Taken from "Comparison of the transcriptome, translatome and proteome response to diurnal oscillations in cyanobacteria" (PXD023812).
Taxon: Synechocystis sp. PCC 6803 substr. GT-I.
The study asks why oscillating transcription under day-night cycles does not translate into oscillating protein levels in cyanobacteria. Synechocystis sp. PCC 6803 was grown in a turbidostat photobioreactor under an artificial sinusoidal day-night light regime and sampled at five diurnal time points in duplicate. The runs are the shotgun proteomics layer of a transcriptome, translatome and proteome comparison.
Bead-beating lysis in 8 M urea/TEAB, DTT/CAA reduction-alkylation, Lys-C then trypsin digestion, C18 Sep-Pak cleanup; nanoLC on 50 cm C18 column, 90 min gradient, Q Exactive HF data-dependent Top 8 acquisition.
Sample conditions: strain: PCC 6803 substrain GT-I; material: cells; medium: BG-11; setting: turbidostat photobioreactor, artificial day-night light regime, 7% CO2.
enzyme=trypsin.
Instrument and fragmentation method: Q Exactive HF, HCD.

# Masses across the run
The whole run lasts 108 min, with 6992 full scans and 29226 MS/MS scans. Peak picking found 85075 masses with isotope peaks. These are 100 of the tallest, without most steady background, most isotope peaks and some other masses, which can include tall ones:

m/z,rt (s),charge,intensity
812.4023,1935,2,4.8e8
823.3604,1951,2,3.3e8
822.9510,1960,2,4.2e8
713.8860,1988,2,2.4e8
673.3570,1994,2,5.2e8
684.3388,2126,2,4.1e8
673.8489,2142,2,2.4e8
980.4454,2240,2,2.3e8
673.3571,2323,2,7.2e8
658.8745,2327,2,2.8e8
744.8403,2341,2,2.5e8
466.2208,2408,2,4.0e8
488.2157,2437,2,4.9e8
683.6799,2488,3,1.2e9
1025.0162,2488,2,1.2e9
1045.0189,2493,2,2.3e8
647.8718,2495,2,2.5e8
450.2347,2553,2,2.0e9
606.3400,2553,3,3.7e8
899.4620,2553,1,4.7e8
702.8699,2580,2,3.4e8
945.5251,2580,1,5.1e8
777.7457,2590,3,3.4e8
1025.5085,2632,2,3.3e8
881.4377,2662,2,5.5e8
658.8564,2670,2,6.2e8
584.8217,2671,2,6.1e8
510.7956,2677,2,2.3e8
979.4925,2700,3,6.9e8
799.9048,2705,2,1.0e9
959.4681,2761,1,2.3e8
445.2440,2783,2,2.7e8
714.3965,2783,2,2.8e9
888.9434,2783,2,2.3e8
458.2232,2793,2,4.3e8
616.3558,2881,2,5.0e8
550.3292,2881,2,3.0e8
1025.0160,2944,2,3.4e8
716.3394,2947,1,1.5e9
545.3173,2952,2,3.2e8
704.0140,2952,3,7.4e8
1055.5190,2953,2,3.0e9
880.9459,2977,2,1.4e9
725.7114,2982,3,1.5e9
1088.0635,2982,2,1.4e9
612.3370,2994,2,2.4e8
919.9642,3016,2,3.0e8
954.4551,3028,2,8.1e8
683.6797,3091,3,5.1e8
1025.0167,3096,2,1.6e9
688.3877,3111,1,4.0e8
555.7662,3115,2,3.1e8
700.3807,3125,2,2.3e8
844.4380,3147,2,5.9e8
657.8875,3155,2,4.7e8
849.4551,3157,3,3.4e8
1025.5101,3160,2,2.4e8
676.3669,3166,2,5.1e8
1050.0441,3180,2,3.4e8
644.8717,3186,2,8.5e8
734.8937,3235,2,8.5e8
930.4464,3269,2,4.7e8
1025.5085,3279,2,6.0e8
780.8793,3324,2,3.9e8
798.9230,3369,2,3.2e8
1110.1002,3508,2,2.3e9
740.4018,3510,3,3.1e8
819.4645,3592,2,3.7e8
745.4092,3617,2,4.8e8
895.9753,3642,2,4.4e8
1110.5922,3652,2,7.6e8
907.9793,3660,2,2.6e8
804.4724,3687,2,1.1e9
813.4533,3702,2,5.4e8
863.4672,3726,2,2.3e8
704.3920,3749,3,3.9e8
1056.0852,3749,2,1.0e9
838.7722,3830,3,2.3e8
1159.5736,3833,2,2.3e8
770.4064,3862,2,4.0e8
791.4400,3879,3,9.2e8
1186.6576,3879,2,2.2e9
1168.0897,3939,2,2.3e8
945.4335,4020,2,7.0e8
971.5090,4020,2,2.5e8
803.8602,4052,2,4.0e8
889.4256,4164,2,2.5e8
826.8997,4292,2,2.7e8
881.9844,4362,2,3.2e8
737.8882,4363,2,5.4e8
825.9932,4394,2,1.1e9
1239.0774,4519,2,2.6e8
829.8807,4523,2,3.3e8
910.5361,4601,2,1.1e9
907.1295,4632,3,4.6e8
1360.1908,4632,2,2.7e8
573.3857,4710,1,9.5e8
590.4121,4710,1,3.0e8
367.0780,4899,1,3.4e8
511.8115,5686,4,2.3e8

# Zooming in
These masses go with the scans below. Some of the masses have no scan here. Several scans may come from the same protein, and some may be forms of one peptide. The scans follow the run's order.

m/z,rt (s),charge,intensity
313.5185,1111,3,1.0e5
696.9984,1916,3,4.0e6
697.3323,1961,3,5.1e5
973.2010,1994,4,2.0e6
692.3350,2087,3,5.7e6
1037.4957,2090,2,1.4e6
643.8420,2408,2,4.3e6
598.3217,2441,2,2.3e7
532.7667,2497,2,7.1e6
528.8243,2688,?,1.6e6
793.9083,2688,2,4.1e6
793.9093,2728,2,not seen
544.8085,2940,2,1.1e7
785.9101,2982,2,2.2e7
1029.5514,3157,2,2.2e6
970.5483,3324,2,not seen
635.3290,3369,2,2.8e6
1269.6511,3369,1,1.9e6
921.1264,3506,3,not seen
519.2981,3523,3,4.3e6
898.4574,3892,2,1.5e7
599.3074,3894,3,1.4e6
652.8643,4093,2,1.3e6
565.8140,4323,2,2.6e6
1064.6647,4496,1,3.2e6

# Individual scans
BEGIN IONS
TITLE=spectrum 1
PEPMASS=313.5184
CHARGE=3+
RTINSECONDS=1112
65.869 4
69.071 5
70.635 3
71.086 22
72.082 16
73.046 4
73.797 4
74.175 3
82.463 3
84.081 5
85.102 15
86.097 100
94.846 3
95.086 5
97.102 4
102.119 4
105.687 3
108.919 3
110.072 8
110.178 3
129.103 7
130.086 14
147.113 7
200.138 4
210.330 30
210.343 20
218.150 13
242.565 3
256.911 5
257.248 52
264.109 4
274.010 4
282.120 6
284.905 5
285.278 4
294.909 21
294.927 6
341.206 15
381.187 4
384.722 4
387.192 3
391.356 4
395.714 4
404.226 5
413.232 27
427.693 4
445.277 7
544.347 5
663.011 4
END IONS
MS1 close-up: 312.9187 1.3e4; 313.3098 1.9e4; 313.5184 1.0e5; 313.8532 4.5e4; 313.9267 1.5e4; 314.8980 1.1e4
Peak assignments:
ion	m/z
immonium L/I	86.097
y9++	413.232
immonium V	72.082
y7++	341.206
y1-NH3	130.086
y2	218.150
immonium H	110.072
y1	147.113
y1-H2O	129.103
y5	445.277
GSH internal	282.120
y9-H2O++	404.226
immonium K-NH3	84.081
y6	544.347
GSH-H2O internal	264.109
y2-H2O	200.138
y8++	384.722
GSHV internal	381.187
Putative IDs: {"IGSHVAGVAK": 0.99}
From: D-3-phosphoglycerate dehydrogenase (serA, P73821)

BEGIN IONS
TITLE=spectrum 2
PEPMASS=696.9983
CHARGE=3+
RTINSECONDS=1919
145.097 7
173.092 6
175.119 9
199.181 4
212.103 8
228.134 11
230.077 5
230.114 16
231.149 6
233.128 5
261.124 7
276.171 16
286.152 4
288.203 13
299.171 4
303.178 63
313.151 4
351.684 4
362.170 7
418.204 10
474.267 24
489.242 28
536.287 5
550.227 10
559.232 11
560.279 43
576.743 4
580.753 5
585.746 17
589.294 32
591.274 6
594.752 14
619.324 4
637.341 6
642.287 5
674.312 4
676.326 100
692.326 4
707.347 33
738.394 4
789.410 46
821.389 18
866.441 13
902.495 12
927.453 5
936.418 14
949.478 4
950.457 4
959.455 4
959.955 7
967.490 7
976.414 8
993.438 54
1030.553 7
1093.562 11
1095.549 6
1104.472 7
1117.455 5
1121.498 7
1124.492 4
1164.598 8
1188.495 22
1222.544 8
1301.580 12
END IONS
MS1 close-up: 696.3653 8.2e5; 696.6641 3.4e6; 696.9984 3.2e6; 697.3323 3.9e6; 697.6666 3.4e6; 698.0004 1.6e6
Peak assignments:
ion	m/z
y4	474.267
b13	1188.495
b13-H2O++	585.746
b3	230.114
b13++	594.752
y2	288.203
b14	1301.580
b12++	559.232
b12-H2O++	550.227
y1	175.119
b3-H2O	212.103
a2	145.097
b2	173.092
b12	1117.455
b14-H2O++	642.287
b13-CH4SO	1124.492
b4-H2O	313.151
Putative IDs: {"ATGTM[Oxidation]GEHSATGALLSNGEIR": 0.75}
From: D-3-phosphoglycerate dehydrogenase (serA, P73821), if the peptide is right

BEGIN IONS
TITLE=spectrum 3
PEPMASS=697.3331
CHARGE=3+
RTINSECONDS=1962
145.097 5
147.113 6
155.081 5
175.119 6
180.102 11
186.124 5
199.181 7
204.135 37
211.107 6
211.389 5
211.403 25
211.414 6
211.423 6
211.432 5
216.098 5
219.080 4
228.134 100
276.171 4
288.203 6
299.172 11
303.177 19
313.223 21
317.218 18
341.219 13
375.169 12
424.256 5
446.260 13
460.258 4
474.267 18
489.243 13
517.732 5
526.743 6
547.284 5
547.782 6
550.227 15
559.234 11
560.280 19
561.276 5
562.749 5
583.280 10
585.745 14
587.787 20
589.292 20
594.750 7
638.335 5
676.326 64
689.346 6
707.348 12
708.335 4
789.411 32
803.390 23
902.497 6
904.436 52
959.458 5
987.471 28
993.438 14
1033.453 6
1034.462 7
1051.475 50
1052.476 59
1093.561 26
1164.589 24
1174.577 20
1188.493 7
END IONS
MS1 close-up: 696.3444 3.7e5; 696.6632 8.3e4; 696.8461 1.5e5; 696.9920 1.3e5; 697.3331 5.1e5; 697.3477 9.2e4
Peak assignments:
ion	m/z
y6	676.326
y7	789.411
y5	589.292
y4	474.267
b12-H2O++	550.227
b13-H2O++	585.745
b12++	559.234
b13++	594.750
b13	1188.493
y1	175.119
y8	902.497
y2	288.203
a2	145.097
y19++	959.458
b2-H2O	155.081
Putative IDs: {"ATGTM[Oxidation]GEHSATGALLSN[Deamidated]GEIR": 0.90}
From: D-3-phosphoglycerate dehydrogenase (serA, P73821)

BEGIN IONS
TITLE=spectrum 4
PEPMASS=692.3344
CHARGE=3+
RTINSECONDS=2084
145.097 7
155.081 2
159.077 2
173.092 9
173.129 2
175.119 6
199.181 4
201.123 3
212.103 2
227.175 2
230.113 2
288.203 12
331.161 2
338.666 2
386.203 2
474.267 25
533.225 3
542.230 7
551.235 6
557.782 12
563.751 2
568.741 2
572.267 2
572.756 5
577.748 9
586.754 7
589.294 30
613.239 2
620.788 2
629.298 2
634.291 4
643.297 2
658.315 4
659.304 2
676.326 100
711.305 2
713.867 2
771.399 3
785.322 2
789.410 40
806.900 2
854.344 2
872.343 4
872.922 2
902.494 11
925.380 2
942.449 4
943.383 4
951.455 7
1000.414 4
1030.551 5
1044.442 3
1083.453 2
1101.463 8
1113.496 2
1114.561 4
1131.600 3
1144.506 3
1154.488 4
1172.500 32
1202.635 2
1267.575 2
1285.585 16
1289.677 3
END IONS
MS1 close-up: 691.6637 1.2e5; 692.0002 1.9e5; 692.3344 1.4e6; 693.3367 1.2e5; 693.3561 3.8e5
Peak assignments:
ion	m/z
y6	676.326
y7	789.410
b13	1172.500
y5	589.294
y4	474.267
b14	1285.585
y2	288.203
y8	902.494
b2	173.092
b13-H2O++	577.748
b12	1101.463
b13++	586.754
b12-H2O++	542.230
a2	145.097
y19++	951.455
b12++	551.235
y1	175.119
y10	1030.551
b13-H2O	1154.488
LL-CO internal	199.181
y6-H2O	658.315
y19-H2O++	942.449
b14-H2O++	634.291
y11	1131.600
a13	1144.506
LS internal	201.123
y7-H2O	771.399
y13	1289.677
b11	1044.442
y6-NH3	659.304
b14-H2O	1267.575
y5-NH3	572.267
b3-H2O	212.103
TG internal	159.077
b12-H2O	1083.453
y14++	713.867
LL internal	227.175
b9-H2O	854.344
b3	230.113
y16++	806.900
LS-CO internal	173.129
y6++	338.666
y12	1202.635
b8	785.322
b14++	643.297
y7-H2O++	386.203
b4	331.161
b2-H2O	155.081
b10-H2O	925.380
Putative IDs: {"ATGTMGEHSATGALLSN[Deamidated]GEIR via the M+1 peak": 0.90}
From: D-3-phosphoglycerate dehydrogenase (serA, P73821)

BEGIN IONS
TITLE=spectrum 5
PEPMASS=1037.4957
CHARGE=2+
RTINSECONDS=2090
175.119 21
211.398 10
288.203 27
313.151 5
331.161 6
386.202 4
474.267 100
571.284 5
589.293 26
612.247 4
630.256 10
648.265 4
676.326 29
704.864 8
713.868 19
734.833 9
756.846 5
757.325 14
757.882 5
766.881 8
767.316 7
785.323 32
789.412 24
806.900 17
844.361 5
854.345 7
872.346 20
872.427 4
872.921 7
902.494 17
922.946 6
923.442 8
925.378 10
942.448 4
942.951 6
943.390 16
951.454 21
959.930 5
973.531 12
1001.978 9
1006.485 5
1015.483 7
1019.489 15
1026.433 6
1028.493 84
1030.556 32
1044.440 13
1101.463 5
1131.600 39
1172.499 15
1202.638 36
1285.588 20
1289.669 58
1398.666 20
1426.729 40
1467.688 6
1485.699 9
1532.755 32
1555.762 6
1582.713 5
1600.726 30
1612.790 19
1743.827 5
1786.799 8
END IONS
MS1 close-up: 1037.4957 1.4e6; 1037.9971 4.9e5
Against scan 3, this peptide measures about 16.00 Da lighter. Recurring here: that scan's y1, y2, y4, y5, y6, y7 and y8. Shifted by that mass, divided by the ion's charge: that scan's b13 to 1172.499, y19++ to 951.454.
Peak assignments:
ion	m/z
y4	474.267
prec-H2O++	1028.493
y13	1289.669
y14	1426.729
y11	1131.600
y12	1202.638
y10	1030.556
b8	785.323
b17	1600.726
y6	676.326
y2	288.203
y5	589.293
y7	789.412
y19++	951.454
y1	175.119
b15	1398.666
b14	1285.588
y14++	713.868
y16	1612.790
y8	902.494
y16++	806.900
b10	943.390
b13	1172.499
a8	757.325
b11	1044.440
y9	973.531
b10-H2O	925.378
b7-H2O	630.256
y20++	1001.978
b16	1485.699
y18++ M+1	923.442
b19	1786.799
y14-H2O++	704.864
b9-H2O	854.345
b8-H2O	767.316
y18++	922.946
b4	331.161
y19-H2O++ M+1	942.951
b11-H2O	1026.433
b16-H2O	1467.688
y15	1555.762
y5-H2O	571.284
b12	1101.463
y17	1743.827
b17-H2O	1582.713
b4-H2O	313.151
y17++	872.427
y19-H2O++	942.448
b7	648.265
Putative IDs: {"ATGTMGEHSATGALLSN[Deamidated]GEIR": 0.99}
From: D-3-phosphoglycerate dehydrogenase (serA, P73821)

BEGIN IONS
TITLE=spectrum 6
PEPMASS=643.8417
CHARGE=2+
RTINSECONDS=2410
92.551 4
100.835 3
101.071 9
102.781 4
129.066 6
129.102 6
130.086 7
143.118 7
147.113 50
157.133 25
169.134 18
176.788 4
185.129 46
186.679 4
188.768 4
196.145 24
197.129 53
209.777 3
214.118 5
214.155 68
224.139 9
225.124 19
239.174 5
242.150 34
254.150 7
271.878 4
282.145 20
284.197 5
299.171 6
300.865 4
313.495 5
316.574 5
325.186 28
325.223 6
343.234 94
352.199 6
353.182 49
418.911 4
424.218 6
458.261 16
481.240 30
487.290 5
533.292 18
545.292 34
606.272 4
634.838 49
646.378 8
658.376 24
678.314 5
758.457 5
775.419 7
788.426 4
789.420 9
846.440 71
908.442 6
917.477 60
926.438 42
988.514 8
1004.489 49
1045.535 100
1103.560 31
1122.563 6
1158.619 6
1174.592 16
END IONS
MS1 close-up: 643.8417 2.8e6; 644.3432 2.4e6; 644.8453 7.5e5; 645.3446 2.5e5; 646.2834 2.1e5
Peak assignments:
ion	m/z
y11	1045.535
y3	343.234
y8	846.440
a2	214.155
y9	917.477
PV internal	197.129
y1	147.113
prec-H2O++	634.838
b4-NH3	353.182
b10-H2O	926.438
b2	242.150
y5	545.292
b6-NH3	481.240
y6	658.376
b3-NH3	282.145
b2-NH3	225.124
PV-CO internal	169.134
y4	458.261
b2-H2O	224.139
y7	789.420
a1	101.071
y10	988.514
y1-NH3	130.086
y1-H2O	129.102
b12-H2O	1122.563
GA internal	129.066
b5-NH3	424.218
b3	299.171
b4-H2O	352.199
y3-H2O	325.223
y12	1158.619
Putative IDs: {"QLGAAGMLSDPVK": 0.99}
From: Glucose-6-phosphate 1-dehydrogenase (zwf, P73411)

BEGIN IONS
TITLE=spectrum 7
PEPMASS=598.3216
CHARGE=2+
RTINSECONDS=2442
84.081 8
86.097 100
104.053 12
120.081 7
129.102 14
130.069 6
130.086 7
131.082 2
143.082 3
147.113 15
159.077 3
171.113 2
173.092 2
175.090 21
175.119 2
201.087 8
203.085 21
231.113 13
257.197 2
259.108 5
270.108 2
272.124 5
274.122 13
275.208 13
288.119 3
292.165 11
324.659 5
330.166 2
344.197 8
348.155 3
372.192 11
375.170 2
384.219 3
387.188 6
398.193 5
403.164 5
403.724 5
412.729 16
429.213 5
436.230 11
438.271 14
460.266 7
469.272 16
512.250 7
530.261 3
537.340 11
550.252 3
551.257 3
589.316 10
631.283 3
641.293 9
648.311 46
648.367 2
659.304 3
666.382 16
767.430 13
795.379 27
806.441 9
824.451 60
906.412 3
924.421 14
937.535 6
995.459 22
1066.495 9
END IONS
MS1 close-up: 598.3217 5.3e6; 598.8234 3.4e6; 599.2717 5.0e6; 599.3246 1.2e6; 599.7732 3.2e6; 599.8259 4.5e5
Peak assignments:
ion	m/z
immonium L/I	86.097
y7	824.451
y7++	412.729
y8++	469.272
y5	666.382
y1	147.113
y1-H2O	129.102
y3	438.271
y2	275.208
y6	767.430
a2	231.113
y4	537.340
b3	372.192
YK internal	292.165
prec-H2O++	589.316
y7-H2O	806.441
b6-H2O	641.293
a3	344.197
immonium K-NH3	84.081
immonium F	120.081
y1-NH3	130.086
y8-H2O++	460.266
b5-H2O	512.250
GTEV internal	387.188
y8	937.535
y7-H2O++	403.724
b4	429.213
b2	259.108
GT internal	159.077
b5	530.261
GTE internal	288.119
b6	659.304
y6++	384.219
GTE-H2O internal	270.108
y2-H2O	257.197
y5-H2O	648.367
IG internal	171.113
TEV internal	330.166
GT-CO internal	131.082
Putative IDs: {"[Gln->pyro-Glu]-QFIGTEVYKK": 0.99}
From: D-3-phosphoglycerate dehydrogenase (serA, P73821)
Looks chimeric with: MAAEFPDNFR/2 at m/z 599.27, with y1 175.119, b2 203.085, b3 274.122, b4 403.164, y3 436.230, y4 551.257, y5 648.311, y6 795.379, y7 924.421, y8 995.459, y9 1066.495

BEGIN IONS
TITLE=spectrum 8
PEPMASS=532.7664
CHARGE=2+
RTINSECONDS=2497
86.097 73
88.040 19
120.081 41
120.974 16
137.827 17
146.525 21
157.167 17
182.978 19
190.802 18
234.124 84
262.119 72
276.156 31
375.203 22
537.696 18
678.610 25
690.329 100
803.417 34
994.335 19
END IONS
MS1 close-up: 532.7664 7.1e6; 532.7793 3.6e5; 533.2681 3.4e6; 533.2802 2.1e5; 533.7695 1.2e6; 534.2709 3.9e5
Peak assignments:
ion	m/z
y6	690.329
a2	234.124
immonium L/I	86.097
b2	262.119
immonium F	120.081
y7	803.417
y2	276.156
b3	375.203
immonium D	88.040
Putative IDs: {"NFLGELDEK": 0.90}
From: Glucose-6-phosphate 1-dehydrogenase (zwf, P73411)

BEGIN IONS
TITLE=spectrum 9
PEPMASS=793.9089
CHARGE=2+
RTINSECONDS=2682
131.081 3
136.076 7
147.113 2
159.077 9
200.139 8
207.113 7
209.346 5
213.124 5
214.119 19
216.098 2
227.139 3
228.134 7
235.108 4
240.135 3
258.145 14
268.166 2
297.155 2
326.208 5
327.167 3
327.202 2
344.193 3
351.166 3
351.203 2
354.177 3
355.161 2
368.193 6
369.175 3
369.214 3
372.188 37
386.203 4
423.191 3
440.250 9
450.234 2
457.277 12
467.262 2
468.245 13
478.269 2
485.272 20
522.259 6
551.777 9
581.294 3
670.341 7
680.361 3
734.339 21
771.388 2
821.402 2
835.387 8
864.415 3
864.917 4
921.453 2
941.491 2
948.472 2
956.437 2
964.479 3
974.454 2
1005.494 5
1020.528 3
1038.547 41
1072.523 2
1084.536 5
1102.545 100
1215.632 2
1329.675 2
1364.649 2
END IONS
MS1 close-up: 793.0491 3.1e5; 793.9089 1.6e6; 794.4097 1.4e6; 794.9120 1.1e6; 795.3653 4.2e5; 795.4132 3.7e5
Peak assignments:
ion	m/z
y10	1102.545
y10-CH4SO	1038.547
b4	372.188
y6	734.339
b5	485.272
VN internal	214.119
b3	258.145
b5-NH3	468.245
a5	457.277
y10++	551.777
b2	159.077
NI-CO internal	200.139
y7	835.387
y6-CH4SO	670.341
NI internal	228.134
y4	522.259
y9	1005.494
y10-H2O	1084.536
PGLT internal	369.214
y3	423.191
a4	344.193
b3-H2O	240.135
PGLTPD internal	581.294
a2	131.081
b4-H2O	354.177
y11	1215.632
VNI internal	327.202
y7-CH4SO	771.388
y8	948.472
b5-H2O	467.262
b4-NH3	355.161
y1	147.113
y9-CH4SO	941.491
IPG internal	268.166
y12	1329.675
Putative IDs: {"SAVNIPGLTPDVM[Oxidation]EK": 0.99}
From: D-3-phosphoglycerate dehydrogenase (serA, P73821)

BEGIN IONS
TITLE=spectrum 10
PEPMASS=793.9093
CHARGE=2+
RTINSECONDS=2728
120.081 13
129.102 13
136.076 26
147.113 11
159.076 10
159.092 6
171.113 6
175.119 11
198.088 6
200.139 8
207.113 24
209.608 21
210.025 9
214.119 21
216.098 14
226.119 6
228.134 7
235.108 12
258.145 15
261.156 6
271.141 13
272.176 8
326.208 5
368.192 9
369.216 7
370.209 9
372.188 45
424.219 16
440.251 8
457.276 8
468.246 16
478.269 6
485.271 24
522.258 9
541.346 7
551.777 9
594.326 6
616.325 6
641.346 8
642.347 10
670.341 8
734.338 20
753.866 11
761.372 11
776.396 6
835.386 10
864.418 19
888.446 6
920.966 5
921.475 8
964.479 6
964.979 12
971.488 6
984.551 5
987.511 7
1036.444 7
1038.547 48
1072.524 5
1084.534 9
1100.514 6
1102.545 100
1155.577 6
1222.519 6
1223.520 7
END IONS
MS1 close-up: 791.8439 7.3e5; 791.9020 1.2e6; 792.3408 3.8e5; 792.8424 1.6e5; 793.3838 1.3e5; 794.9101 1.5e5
Same precursor as scan 9. The peaks in common include scan 9's b4, b5, y1, y4, y6, y7, y10 and y10++.
Peak assignments:
ion	m/z
y10	1102.545
y10-CH4SO	1038.547
b4	372.188
b5	485.271
y6	734.338
b5-NH3	468.246
b3	258.145
y1-H2O	129.102
y1	147.113
y7	835.386
b2	159.076
y4	522.258
y10++	551.777
y10-H2O	1084.534
a5	457.276
y6-CH4SO	670.341
PGLT internal	369.216
Putative IDs: {"SAVNIPGLTPDVM[Oxidation]EK": 0.99}
From: D-3-phosphoglycerate dehydrogenase (serA, P73821)

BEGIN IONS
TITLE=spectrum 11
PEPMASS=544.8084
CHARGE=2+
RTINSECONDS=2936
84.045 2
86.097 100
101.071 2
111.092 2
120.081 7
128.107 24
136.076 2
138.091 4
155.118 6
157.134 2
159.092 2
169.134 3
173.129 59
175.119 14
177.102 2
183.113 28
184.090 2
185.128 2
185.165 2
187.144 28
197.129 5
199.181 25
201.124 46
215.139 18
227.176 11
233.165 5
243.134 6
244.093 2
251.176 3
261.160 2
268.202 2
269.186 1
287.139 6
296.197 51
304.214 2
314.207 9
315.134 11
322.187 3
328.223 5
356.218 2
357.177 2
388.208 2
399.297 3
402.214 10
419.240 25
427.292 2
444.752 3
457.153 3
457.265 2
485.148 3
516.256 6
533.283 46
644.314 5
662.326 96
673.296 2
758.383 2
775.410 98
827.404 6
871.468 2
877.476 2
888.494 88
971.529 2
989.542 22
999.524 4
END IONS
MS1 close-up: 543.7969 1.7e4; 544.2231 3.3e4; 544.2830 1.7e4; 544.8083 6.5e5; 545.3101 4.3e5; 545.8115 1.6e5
Peak assignments:
ion	m/z
immonium L/I	86.097
y6	775.410
y5	662.326
y7	888.494
a2	173.129
b3-H2O	296.197
b2	201.124
y4	533.283
b2-H2O	183.113
TL-CO internal	187.144
y3	419.240
LL-CO internal	199.181
y8	989.542
TL internal	215.139
y1	175.119
LL internal	227.176
y3-NH3	402.214
b3	314.207
immonium F	120.081
LE internal	243.134
y4-NH3	516.256
TL-H2O internal	197.129
TLL internal	328.223
y5-H2O	644.314
a4	399.297
y7++	444.752
y2	322.187
y6++	388.208
y6-NH3	758.383
y7-NH3	871.468
y8-H2O	971.529
immonium E-H2O	84.045
EN internal	244.093
TLLE internal	457.265
LEN internal	357.177
b4	427.292
LLE internal	356.218
Putative IDs: {"VTLLENPFR": 0.99}
From: Glucose-6-phosphate 1-dehydrogenase (zwf, P73411)

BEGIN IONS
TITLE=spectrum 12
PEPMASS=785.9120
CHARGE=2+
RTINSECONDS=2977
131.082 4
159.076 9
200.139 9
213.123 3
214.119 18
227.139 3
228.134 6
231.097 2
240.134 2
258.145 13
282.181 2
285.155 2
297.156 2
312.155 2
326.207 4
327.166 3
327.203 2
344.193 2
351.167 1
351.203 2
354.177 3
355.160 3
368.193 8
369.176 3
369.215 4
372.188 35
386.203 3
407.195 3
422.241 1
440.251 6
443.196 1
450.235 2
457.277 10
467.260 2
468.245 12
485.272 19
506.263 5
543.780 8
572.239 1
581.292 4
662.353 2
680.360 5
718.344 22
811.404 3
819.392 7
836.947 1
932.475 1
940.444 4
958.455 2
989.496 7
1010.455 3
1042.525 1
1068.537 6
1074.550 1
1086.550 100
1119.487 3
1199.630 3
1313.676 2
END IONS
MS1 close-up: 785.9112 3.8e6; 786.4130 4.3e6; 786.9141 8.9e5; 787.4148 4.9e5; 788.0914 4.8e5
Against scan 9, the neutral mass is about 15.99 Da lighter. The peaks in common include scan 9's b2, b3, b4 and b5. Shifted by that mass: scan 9's y3 to 407.195, y4 to 506.263, y6 to 718.344, y7 to 819.392, y8 to 932.475.
Peak assignments:
ion	m/z
y10	1086.550
b4	372.188
y6	718.344
b5	485.272
VN internal	214.119
b3	258.145
b5-NH3	468.245
a5	457.277
NI-CO internal	200.139
b2	159.076
y10++	543.780
y9	989.496
y7	819.392
NI internal	228.134
y10-H2O	1068.537
y4	506.263
PGLTPD internal	581.292
a2	131.082
PGLT internal	369.215
y3	407.195
y11	1199.630
b4-NH3	355.160
b4-H2O	354.177
a4	344.193
y12	1313.676
VNI internal	327.203
PDV internal	312.155
AVN internal	285.155
b3-H2O	240.134
b5-H2O	467.260
y8	932.475
PDVM internal	443.196
PDVME internal	572.239
Putative IDs: {"SAVNIPGLTPDVMEK": 0.99}
From: D-3-phosphoglycerate dehydrogenase (serA, P73821)

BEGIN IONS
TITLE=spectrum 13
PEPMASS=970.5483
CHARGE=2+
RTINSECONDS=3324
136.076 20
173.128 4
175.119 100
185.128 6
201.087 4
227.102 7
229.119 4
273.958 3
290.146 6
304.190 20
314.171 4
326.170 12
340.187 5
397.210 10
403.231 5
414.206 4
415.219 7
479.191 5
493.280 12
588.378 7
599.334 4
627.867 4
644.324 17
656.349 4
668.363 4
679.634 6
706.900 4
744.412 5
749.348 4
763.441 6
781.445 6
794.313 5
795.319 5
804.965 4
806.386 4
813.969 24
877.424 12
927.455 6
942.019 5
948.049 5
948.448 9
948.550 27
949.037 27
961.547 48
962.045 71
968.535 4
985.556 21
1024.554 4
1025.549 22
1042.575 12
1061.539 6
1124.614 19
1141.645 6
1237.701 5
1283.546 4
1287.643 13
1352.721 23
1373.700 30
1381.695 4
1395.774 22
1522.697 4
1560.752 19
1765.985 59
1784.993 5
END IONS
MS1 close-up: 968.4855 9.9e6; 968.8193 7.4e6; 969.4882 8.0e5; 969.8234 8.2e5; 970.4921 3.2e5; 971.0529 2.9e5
Peak assignments:
ion	m/z
y1	175.119
prec-NH3++	962.045
b18	1765.985
prec-H2O++	961.547
y16++	813.969
y14-NH3	1395.774
y10-NH3	1025.549
y9	985.556
y11-NH3	1124.614
y10	1042.575
y9++	493.280
b4-H2O	397.210
b4	415.219
y11	1141.645
y2	290.146
b2	185.128
y15++	763.441
b8-H2O	781.445
y12-NH3	1237.701
y7	744.412
y3	403.231
y12++	627.867
b7-H2O	668.363
y14++	706.900
y6-NH3	656.349
y16-H2O++	804.965
y9-NH3	968.535
AE internal	201.087
ID internal	229.119
b3	314.171
Putative IDs: {"LAETLGTLVGQLAGGRIDR": 0.99}
From: D-3-phosphoglycerate dehydrogenase (serA, P73821)

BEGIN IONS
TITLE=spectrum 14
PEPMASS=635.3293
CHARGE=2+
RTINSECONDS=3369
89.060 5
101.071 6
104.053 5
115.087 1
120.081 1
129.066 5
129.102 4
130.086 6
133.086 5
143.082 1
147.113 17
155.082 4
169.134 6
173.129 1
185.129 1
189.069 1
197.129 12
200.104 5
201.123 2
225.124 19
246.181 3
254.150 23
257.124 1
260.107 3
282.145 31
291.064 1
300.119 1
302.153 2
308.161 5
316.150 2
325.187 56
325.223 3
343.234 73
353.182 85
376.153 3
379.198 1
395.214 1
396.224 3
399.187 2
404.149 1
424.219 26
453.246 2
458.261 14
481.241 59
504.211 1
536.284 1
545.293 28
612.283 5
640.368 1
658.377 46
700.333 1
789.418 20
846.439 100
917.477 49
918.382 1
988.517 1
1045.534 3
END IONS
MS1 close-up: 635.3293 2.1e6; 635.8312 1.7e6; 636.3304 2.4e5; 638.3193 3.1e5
Against scan 6, this peptide measures about 17.02 Da lighter. Recurring here: scan 6's y4, y5, y6, y7, y8, y9, y10 and y11. Moved by the same mass: scan 6's b2 to 225.124, b3 to 282.145.
Peak assignments:
ion	m/z
y8	846.439
b4	353.182
y3	343.234
b6	481.241
a4	325.187
y9	917.477
y6	658.377
b3	282.145
y5	545.293
b5	424.219
a3	254.150
y7	789.418
b2	225.124
y1	147.113
y4	458.261
a2	197.129
y1-NH3	130.086
immonium Q	101.071
GA internal	129.066
GAA internal	200.104
b7	612.283
immonium M	104.053
y1-H2O	129.102
y2	246.181
y11	1045.534
a5	396.224
AGM internal	260.107
y3-H2O	325.223
GML internal	302.153
SDPV internal	399.187
LS internal	201.123
LSD internal	316.150
a6	453.246
AA internal	143.082
GAAG internal	257.124
AA-CO internal	115.087
y7++	395.214
GM internal	189.069
y10	988.517
LS-CO internal	173.129
SDP internal	300.119
y6-H2O	640.368
Putative IDs: {"[Gln->pyro-Glu]-QLGAAGMLSDPVK": 0.99}
From: Glucose-6-phosphate 1-dehydrogenase (zwf, P73411)

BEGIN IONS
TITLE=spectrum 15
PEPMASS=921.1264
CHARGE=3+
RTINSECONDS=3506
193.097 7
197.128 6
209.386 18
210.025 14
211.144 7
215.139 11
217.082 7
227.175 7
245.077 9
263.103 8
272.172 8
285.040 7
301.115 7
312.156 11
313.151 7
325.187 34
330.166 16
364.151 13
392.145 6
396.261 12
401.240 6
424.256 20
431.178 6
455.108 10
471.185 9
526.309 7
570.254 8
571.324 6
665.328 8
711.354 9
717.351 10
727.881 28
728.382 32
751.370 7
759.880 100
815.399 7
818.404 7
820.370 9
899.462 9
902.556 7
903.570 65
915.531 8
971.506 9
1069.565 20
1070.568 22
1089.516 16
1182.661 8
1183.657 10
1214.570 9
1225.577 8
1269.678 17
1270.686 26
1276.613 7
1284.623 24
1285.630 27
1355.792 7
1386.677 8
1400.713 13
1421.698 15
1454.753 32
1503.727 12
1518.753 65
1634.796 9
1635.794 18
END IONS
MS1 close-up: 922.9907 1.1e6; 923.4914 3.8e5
Peak assignments:
ion	m/z
y12++	759.880
y12	1518.753
PIN internal	325.187
y12-CH4SO	1454.753
y12-CH4SO++ M+1	728.382
y12-CH4SO++	727.881
PINV internal	424.256
b3	330.166
y11	1421.698
b2	215.139
b3-H2O	312.156
y16++	971.506
b7	820.370
y11++	711.354
y4	526.309
y12-NH3++	751.370
TDVD internal	431.178
DEF internal	392.145
b2-H2O	197.128
Putative IDs: {"ITDVDEFPINVPPNNYM[Oxidation]LFTLHR": 0.90}
From: D-3-phosphoglycerate dehydrogenase (serA, P73821)

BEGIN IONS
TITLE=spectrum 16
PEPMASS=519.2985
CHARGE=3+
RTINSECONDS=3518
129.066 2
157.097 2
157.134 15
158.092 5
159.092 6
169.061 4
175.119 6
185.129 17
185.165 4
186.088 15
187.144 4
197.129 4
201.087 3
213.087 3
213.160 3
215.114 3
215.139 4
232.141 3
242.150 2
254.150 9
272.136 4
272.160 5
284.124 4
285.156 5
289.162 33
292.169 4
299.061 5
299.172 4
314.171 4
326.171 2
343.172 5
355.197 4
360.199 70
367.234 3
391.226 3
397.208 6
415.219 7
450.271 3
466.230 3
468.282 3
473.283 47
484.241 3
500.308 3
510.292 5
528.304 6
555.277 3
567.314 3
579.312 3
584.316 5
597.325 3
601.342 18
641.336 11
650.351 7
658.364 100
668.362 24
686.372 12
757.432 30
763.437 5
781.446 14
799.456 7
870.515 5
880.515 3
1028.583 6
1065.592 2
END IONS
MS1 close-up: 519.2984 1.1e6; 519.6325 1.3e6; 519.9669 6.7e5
Relative to scan 13, this peptide measures about 384.21 Da lighter. Recurring here: that scan's b2, b3, b4 and y1. Moved by the same mass: scan 13's y7 to 360.199 (y4 here), y9 to 601.342 (y6 here), y10 to 658.364 (y7 here), y11 to 757.432 (y8 here).
Peak assignments:
ion	m/z
y7	658.364
y4	360.199
y5	473.283
y3	289.162
y8	757.432
b7-H2O	668.362
y6	601.342
b2	185.129
a2	157.134
GQ internal	186.088
b8-H2O	781.446
b7	686.372
y7-NH3	641.336
TLG-H2O internal	254.150
b4	415.219
b8	799.456
y1	175.119
b4-H2O	397.208
b5	528.304
y11	1028.583
VGQ internal	285.156
y1-NH3	158.092
b5-H2O	510.292
y9	870.515
TLG internal	272.160
y6-NH3	584.316
y4-NH3	343.172
GQL internal	299.172
TL-CO internal	187.144
y3-NH3	272.136
TL internal	215.139
LV-CO internal	185.165
b3	314.171
TL-H2O internal	197.129
b9-H2O	880.515
a5	500.308
b6-H2O	567.314
y2	232.141
LV internal	213.160
AE internal	201.087
y2-NH3	215.114
QL internal	242.150
VG internal	157.097
AG internal	129.066
b11-H2O	1065.592
Putative IDs: {"LAETLGTLVGQLAGGR": 0.99}
From: D-3-phosphoglycerate dehydrogenase (serA, P73821)

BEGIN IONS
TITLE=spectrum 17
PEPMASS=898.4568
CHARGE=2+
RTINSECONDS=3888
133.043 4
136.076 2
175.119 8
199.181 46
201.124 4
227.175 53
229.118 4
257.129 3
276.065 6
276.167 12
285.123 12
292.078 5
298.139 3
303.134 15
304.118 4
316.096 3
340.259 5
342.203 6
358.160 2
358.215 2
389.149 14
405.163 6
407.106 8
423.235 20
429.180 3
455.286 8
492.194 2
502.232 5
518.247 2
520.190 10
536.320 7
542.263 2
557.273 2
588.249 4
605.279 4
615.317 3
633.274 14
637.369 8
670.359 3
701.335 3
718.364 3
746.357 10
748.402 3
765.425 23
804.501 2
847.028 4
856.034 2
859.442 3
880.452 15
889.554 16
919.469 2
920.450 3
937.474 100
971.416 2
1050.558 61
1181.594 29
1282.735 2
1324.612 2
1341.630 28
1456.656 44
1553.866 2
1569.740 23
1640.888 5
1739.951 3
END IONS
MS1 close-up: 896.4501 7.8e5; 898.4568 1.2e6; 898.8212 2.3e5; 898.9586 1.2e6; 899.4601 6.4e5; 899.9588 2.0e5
Peak assignments:
ion	m/z
y8	937.474
y9	1050.558
b2	227.175
a2	199.181
y12	1456.656
y10	1181.594
y11	1341.630
y13	1569.740
y6	765.425
y3	423.235
y7	880.452
LDC[Carbamidomethyl] internal	389.149
y2	276.167
b6	746.357
LDC[Carbamidomethyl]M internal	520.190
y1	175.119
y5	637.369
DC[Carbamidomethyl]M internal	407.106
b4	455.286
y4	536.320
DC[Carbamidomethyl] internal	276.065
LLD internal	342.203
C[Carbamidomethyl]ML internal	405.163
C[Carbamidomethyl]M internal	292.078
LLDC[Carbamidomethyl] internal	502.232
b3	340.259
immonium C(cam)	133.043
LD internal	229.118
LD-CO internal	201.124
y6-NH3	748.402
b5	615.317
y8-NH3	920.450
a6	718.364
b7	859.442
y11-NH3	1324.612
y8-H2O	919.469
Putative IDs: {"LLLDC[Carbamidomethyl]MLGDQTLFTR": 0.99}
From: Glucose-6-phosphate 1-dehydrogenase (zwf, P73411)

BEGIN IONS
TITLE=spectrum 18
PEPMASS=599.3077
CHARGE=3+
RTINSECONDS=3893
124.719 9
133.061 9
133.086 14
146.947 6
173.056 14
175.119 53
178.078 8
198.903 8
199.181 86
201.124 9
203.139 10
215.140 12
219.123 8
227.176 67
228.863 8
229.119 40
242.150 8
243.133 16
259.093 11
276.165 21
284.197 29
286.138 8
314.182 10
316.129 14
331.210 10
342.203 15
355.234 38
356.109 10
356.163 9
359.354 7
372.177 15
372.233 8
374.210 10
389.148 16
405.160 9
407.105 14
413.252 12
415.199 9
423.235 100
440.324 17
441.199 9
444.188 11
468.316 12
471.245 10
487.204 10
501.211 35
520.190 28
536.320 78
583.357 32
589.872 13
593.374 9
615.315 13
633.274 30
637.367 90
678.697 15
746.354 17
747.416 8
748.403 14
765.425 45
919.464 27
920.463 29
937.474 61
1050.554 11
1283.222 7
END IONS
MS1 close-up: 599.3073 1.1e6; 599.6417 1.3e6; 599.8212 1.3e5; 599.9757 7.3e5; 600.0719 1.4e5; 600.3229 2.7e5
The same neutral mass as scan 17, in a different charge state and at about the same time. Recurring here: scan 17's y1, y2, y3, y4, y5, y6, y8 and y9.
Peak assignments:
ion	m/z
y3	423.235
y5	637.367
a2	199.181
y4	536.320
b2	227.176
y8	937.474
y1	175.119
y6	765.425
LD internal	229.119
y8-H2O M+1	920.463
LDC[Carbamidomethyl]M internal	520.190
y8-H2O	919.464
y2	276.165
b6	746.354
LDC[Carbamidomethyl] internal	389.148
LLD internal	342.203
DC[Carbamidomethyl]M internal	407.105
y6-NH3	748.403
GD internal	173.056
b5	615.315
TL internal	215.140
y9	1050.554
y6-H2O++	374.210
C[Carbamidomethyl]ML internal	405.160
LD-CO internal	201.124
y6-H2O	747.416
LGD internal	286.138
Putative IDs: {"LLLDC[Carbamidomethyl]MLGDQTLFTR": 0.99}
From: Glucose-6-phosphate 1-dehydrogenase (zwf, P73411)

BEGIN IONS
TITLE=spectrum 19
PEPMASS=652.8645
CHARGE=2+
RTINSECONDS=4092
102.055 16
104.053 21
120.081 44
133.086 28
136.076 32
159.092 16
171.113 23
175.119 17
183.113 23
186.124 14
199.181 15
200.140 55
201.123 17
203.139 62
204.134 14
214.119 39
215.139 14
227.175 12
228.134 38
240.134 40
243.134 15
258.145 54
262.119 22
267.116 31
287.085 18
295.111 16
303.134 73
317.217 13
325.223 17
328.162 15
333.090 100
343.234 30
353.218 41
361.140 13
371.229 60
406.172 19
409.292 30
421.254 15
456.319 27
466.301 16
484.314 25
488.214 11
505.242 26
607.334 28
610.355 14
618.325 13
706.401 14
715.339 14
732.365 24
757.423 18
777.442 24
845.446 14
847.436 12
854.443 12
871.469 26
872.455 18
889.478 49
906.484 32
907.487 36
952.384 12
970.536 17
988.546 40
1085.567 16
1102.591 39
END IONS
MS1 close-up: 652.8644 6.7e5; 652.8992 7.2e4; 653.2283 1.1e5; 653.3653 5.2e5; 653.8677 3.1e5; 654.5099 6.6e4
Peak assignments:
ion	m/z
y2	203.139
b4	371.229
b3	258.145
b9	889.478
immonium F	120.081
b4-H2O	353.218
b10	988.546
b3-H2O	240.134
b11	1102.591
a4	343.234
a5	456.319
b9-H2O	871.469
b5	484.314
b2	171.113
GSFN internal	406.172
b9-NH3	872.455
b8-H2O	757.423
b10-H2O	970.536
b11-NH3	1085.567
b5-H2O	466.301
NVN internal	328.162
b7-H2O	610.355
Putative IDs: {"IGSLLGSFNVNIA": 0.99}
From: D-3-phosphoglycerate dehydrogenase (serA, P73821)

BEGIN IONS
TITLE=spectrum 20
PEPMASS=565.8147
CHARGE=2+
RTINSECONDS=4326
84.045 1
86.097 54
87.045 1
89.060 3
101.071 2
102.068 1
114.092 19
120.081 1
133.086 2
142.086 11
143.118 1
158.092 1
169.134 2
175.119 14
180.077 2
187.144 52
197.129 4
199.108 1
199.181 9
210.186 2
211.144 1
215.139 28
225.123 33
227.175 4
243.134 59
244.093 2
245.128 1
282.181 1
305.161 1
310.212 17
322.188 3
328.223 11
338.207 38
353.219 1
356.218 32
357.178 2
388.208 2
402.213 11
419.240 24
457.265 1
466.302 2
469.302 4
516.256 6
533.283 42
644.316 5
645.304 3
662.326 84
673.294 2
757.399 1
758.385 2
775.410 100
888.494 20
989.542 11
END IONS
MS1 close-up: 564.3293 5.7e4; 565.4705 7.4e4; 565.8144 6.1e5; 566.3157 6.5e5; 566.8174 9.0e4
Against scan 11, this peptide measures about 42.01 Da heavier. Shared peaks include scan 11's y2, y3, y4, y5, y6, y6++, y7 and y8. Shifted by that mass: that scan's b2 to 243.134, b3 to 356.218, b4 to 469.302.
Peak assignments:
ion	m/z
y6	775.410
y5	662.326
b2	243.134
immonium L/I	86.097
y4	533.283
b3-H2O	338.207
b2-H2O	225.123
b3	356.218
a2	215.139
y3	419.240
y7	888.494
a1	114.092
y1	175.119
y3-NH3	402.213
a3	328.223
b1	142.086
y8	989.542
LL-CO internal	199.181
y4-NH3	516.256
y5-H2O	644.316
LL internal	227.175
b4	469.302
y2	322.188
y5-NH3	645.304
y6-NH3	758.385
LEN internal	357.178
y6++	388.208
EN internal	244.093
y2-NH3	305.161
PF internal	245.128
y1-NH3	158.092
immonium F	120.081
TLLE internal	457.265
immonium E-H2O	84.045
y6-H2O	757.399
Putative IDs: {"[Acetyl]-VTLLENPFR": 0.99}
From: Glucose-6-phosphate 1-dehydrogenase (zwf, P73411)

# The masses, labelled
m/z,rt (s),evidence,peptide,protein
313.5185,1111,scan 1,IGSHVAGVAK,serA
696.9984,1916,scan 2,ATGTM[Oxidation]GEHSATGALLSNGEIR (uncertain),"serA, if the peptide is right"
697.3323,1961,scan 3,ATGTM[Oxidation]GEHSATGALLSN[Deamidated]GEIR,serA
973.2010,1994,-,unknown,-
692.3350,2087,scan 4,ATGTMGEHSATGALLSN[Deamidated]GEIR via the M+1 peak,serA
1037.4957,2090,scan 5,ATGTMGEHSATGALLSN[Deamidated]GEIR,serA
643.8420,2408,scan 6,QLGAAGMLSDPVK,zwf
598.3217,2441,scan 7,[Gln->pyro-Glu]-QFIGTEVYKK,serA
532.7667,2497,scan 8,NFLGELDEK,zwf
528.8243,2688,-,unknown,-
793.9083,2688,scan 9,SAVNIPGLTPDVM[Oxidation]EK,serA
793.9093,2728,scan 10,SAVNIPGLTPDVM[Oxidation]EK,serA
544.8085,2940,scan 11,VTLLENPFR,zwf
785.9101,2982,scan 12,SAVNIPGLTPDVMEK,serA
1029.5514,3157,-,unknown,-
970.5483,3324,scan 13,LAETLGTLVGQLAGGRIDR,serA
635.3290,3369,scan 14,[Gln->pyro-Glu]-QLGAAGMLSDPVK,zwf
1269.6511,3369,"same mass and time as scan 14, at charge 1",[Gln->pyro-Glu]-QLGAAGMLSDPVK,zwf
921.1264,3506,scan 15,ITDVDEFPINVPPNNYM[Oxidation]LFTLHR,serA
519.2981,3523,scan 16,LAETLGTLVGQLAGGR,serA
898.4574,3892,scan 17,LLLDC[Carbamidomethyl]MLGDQTLFTR,zwf
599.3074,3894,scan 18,LLLDC[Carbamidomethyl]MLGDQTLFTR,zwf
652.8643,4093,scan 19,IGSLLGSFNVNIA,serA
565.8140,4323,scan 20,[Acetyl]-VTLLENPFR,zwf
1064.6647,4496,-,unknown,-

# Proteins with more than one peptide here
- Scans 1, 3, 4, 5, 7, 9, 10, 12, 13, 15, 16 and 19: 8 peptides of D-3-phosphoglycerate dehydrogenase (serA, P73821). These scans cover residues 159-168, 178-187, 336-350, 357-375, 445-488 and 497-509 of its 554 residues. Scan 2 may belong here too.
- Scans 6, 8, 11, 14, 17, 18 and 20: 4 peptides of Glucose-6-phosphate 1-dehydrogenase (zwf, P73411). These scans cover residues 2-10, 116-124, 148-160 and 441-455 of its 509 residues.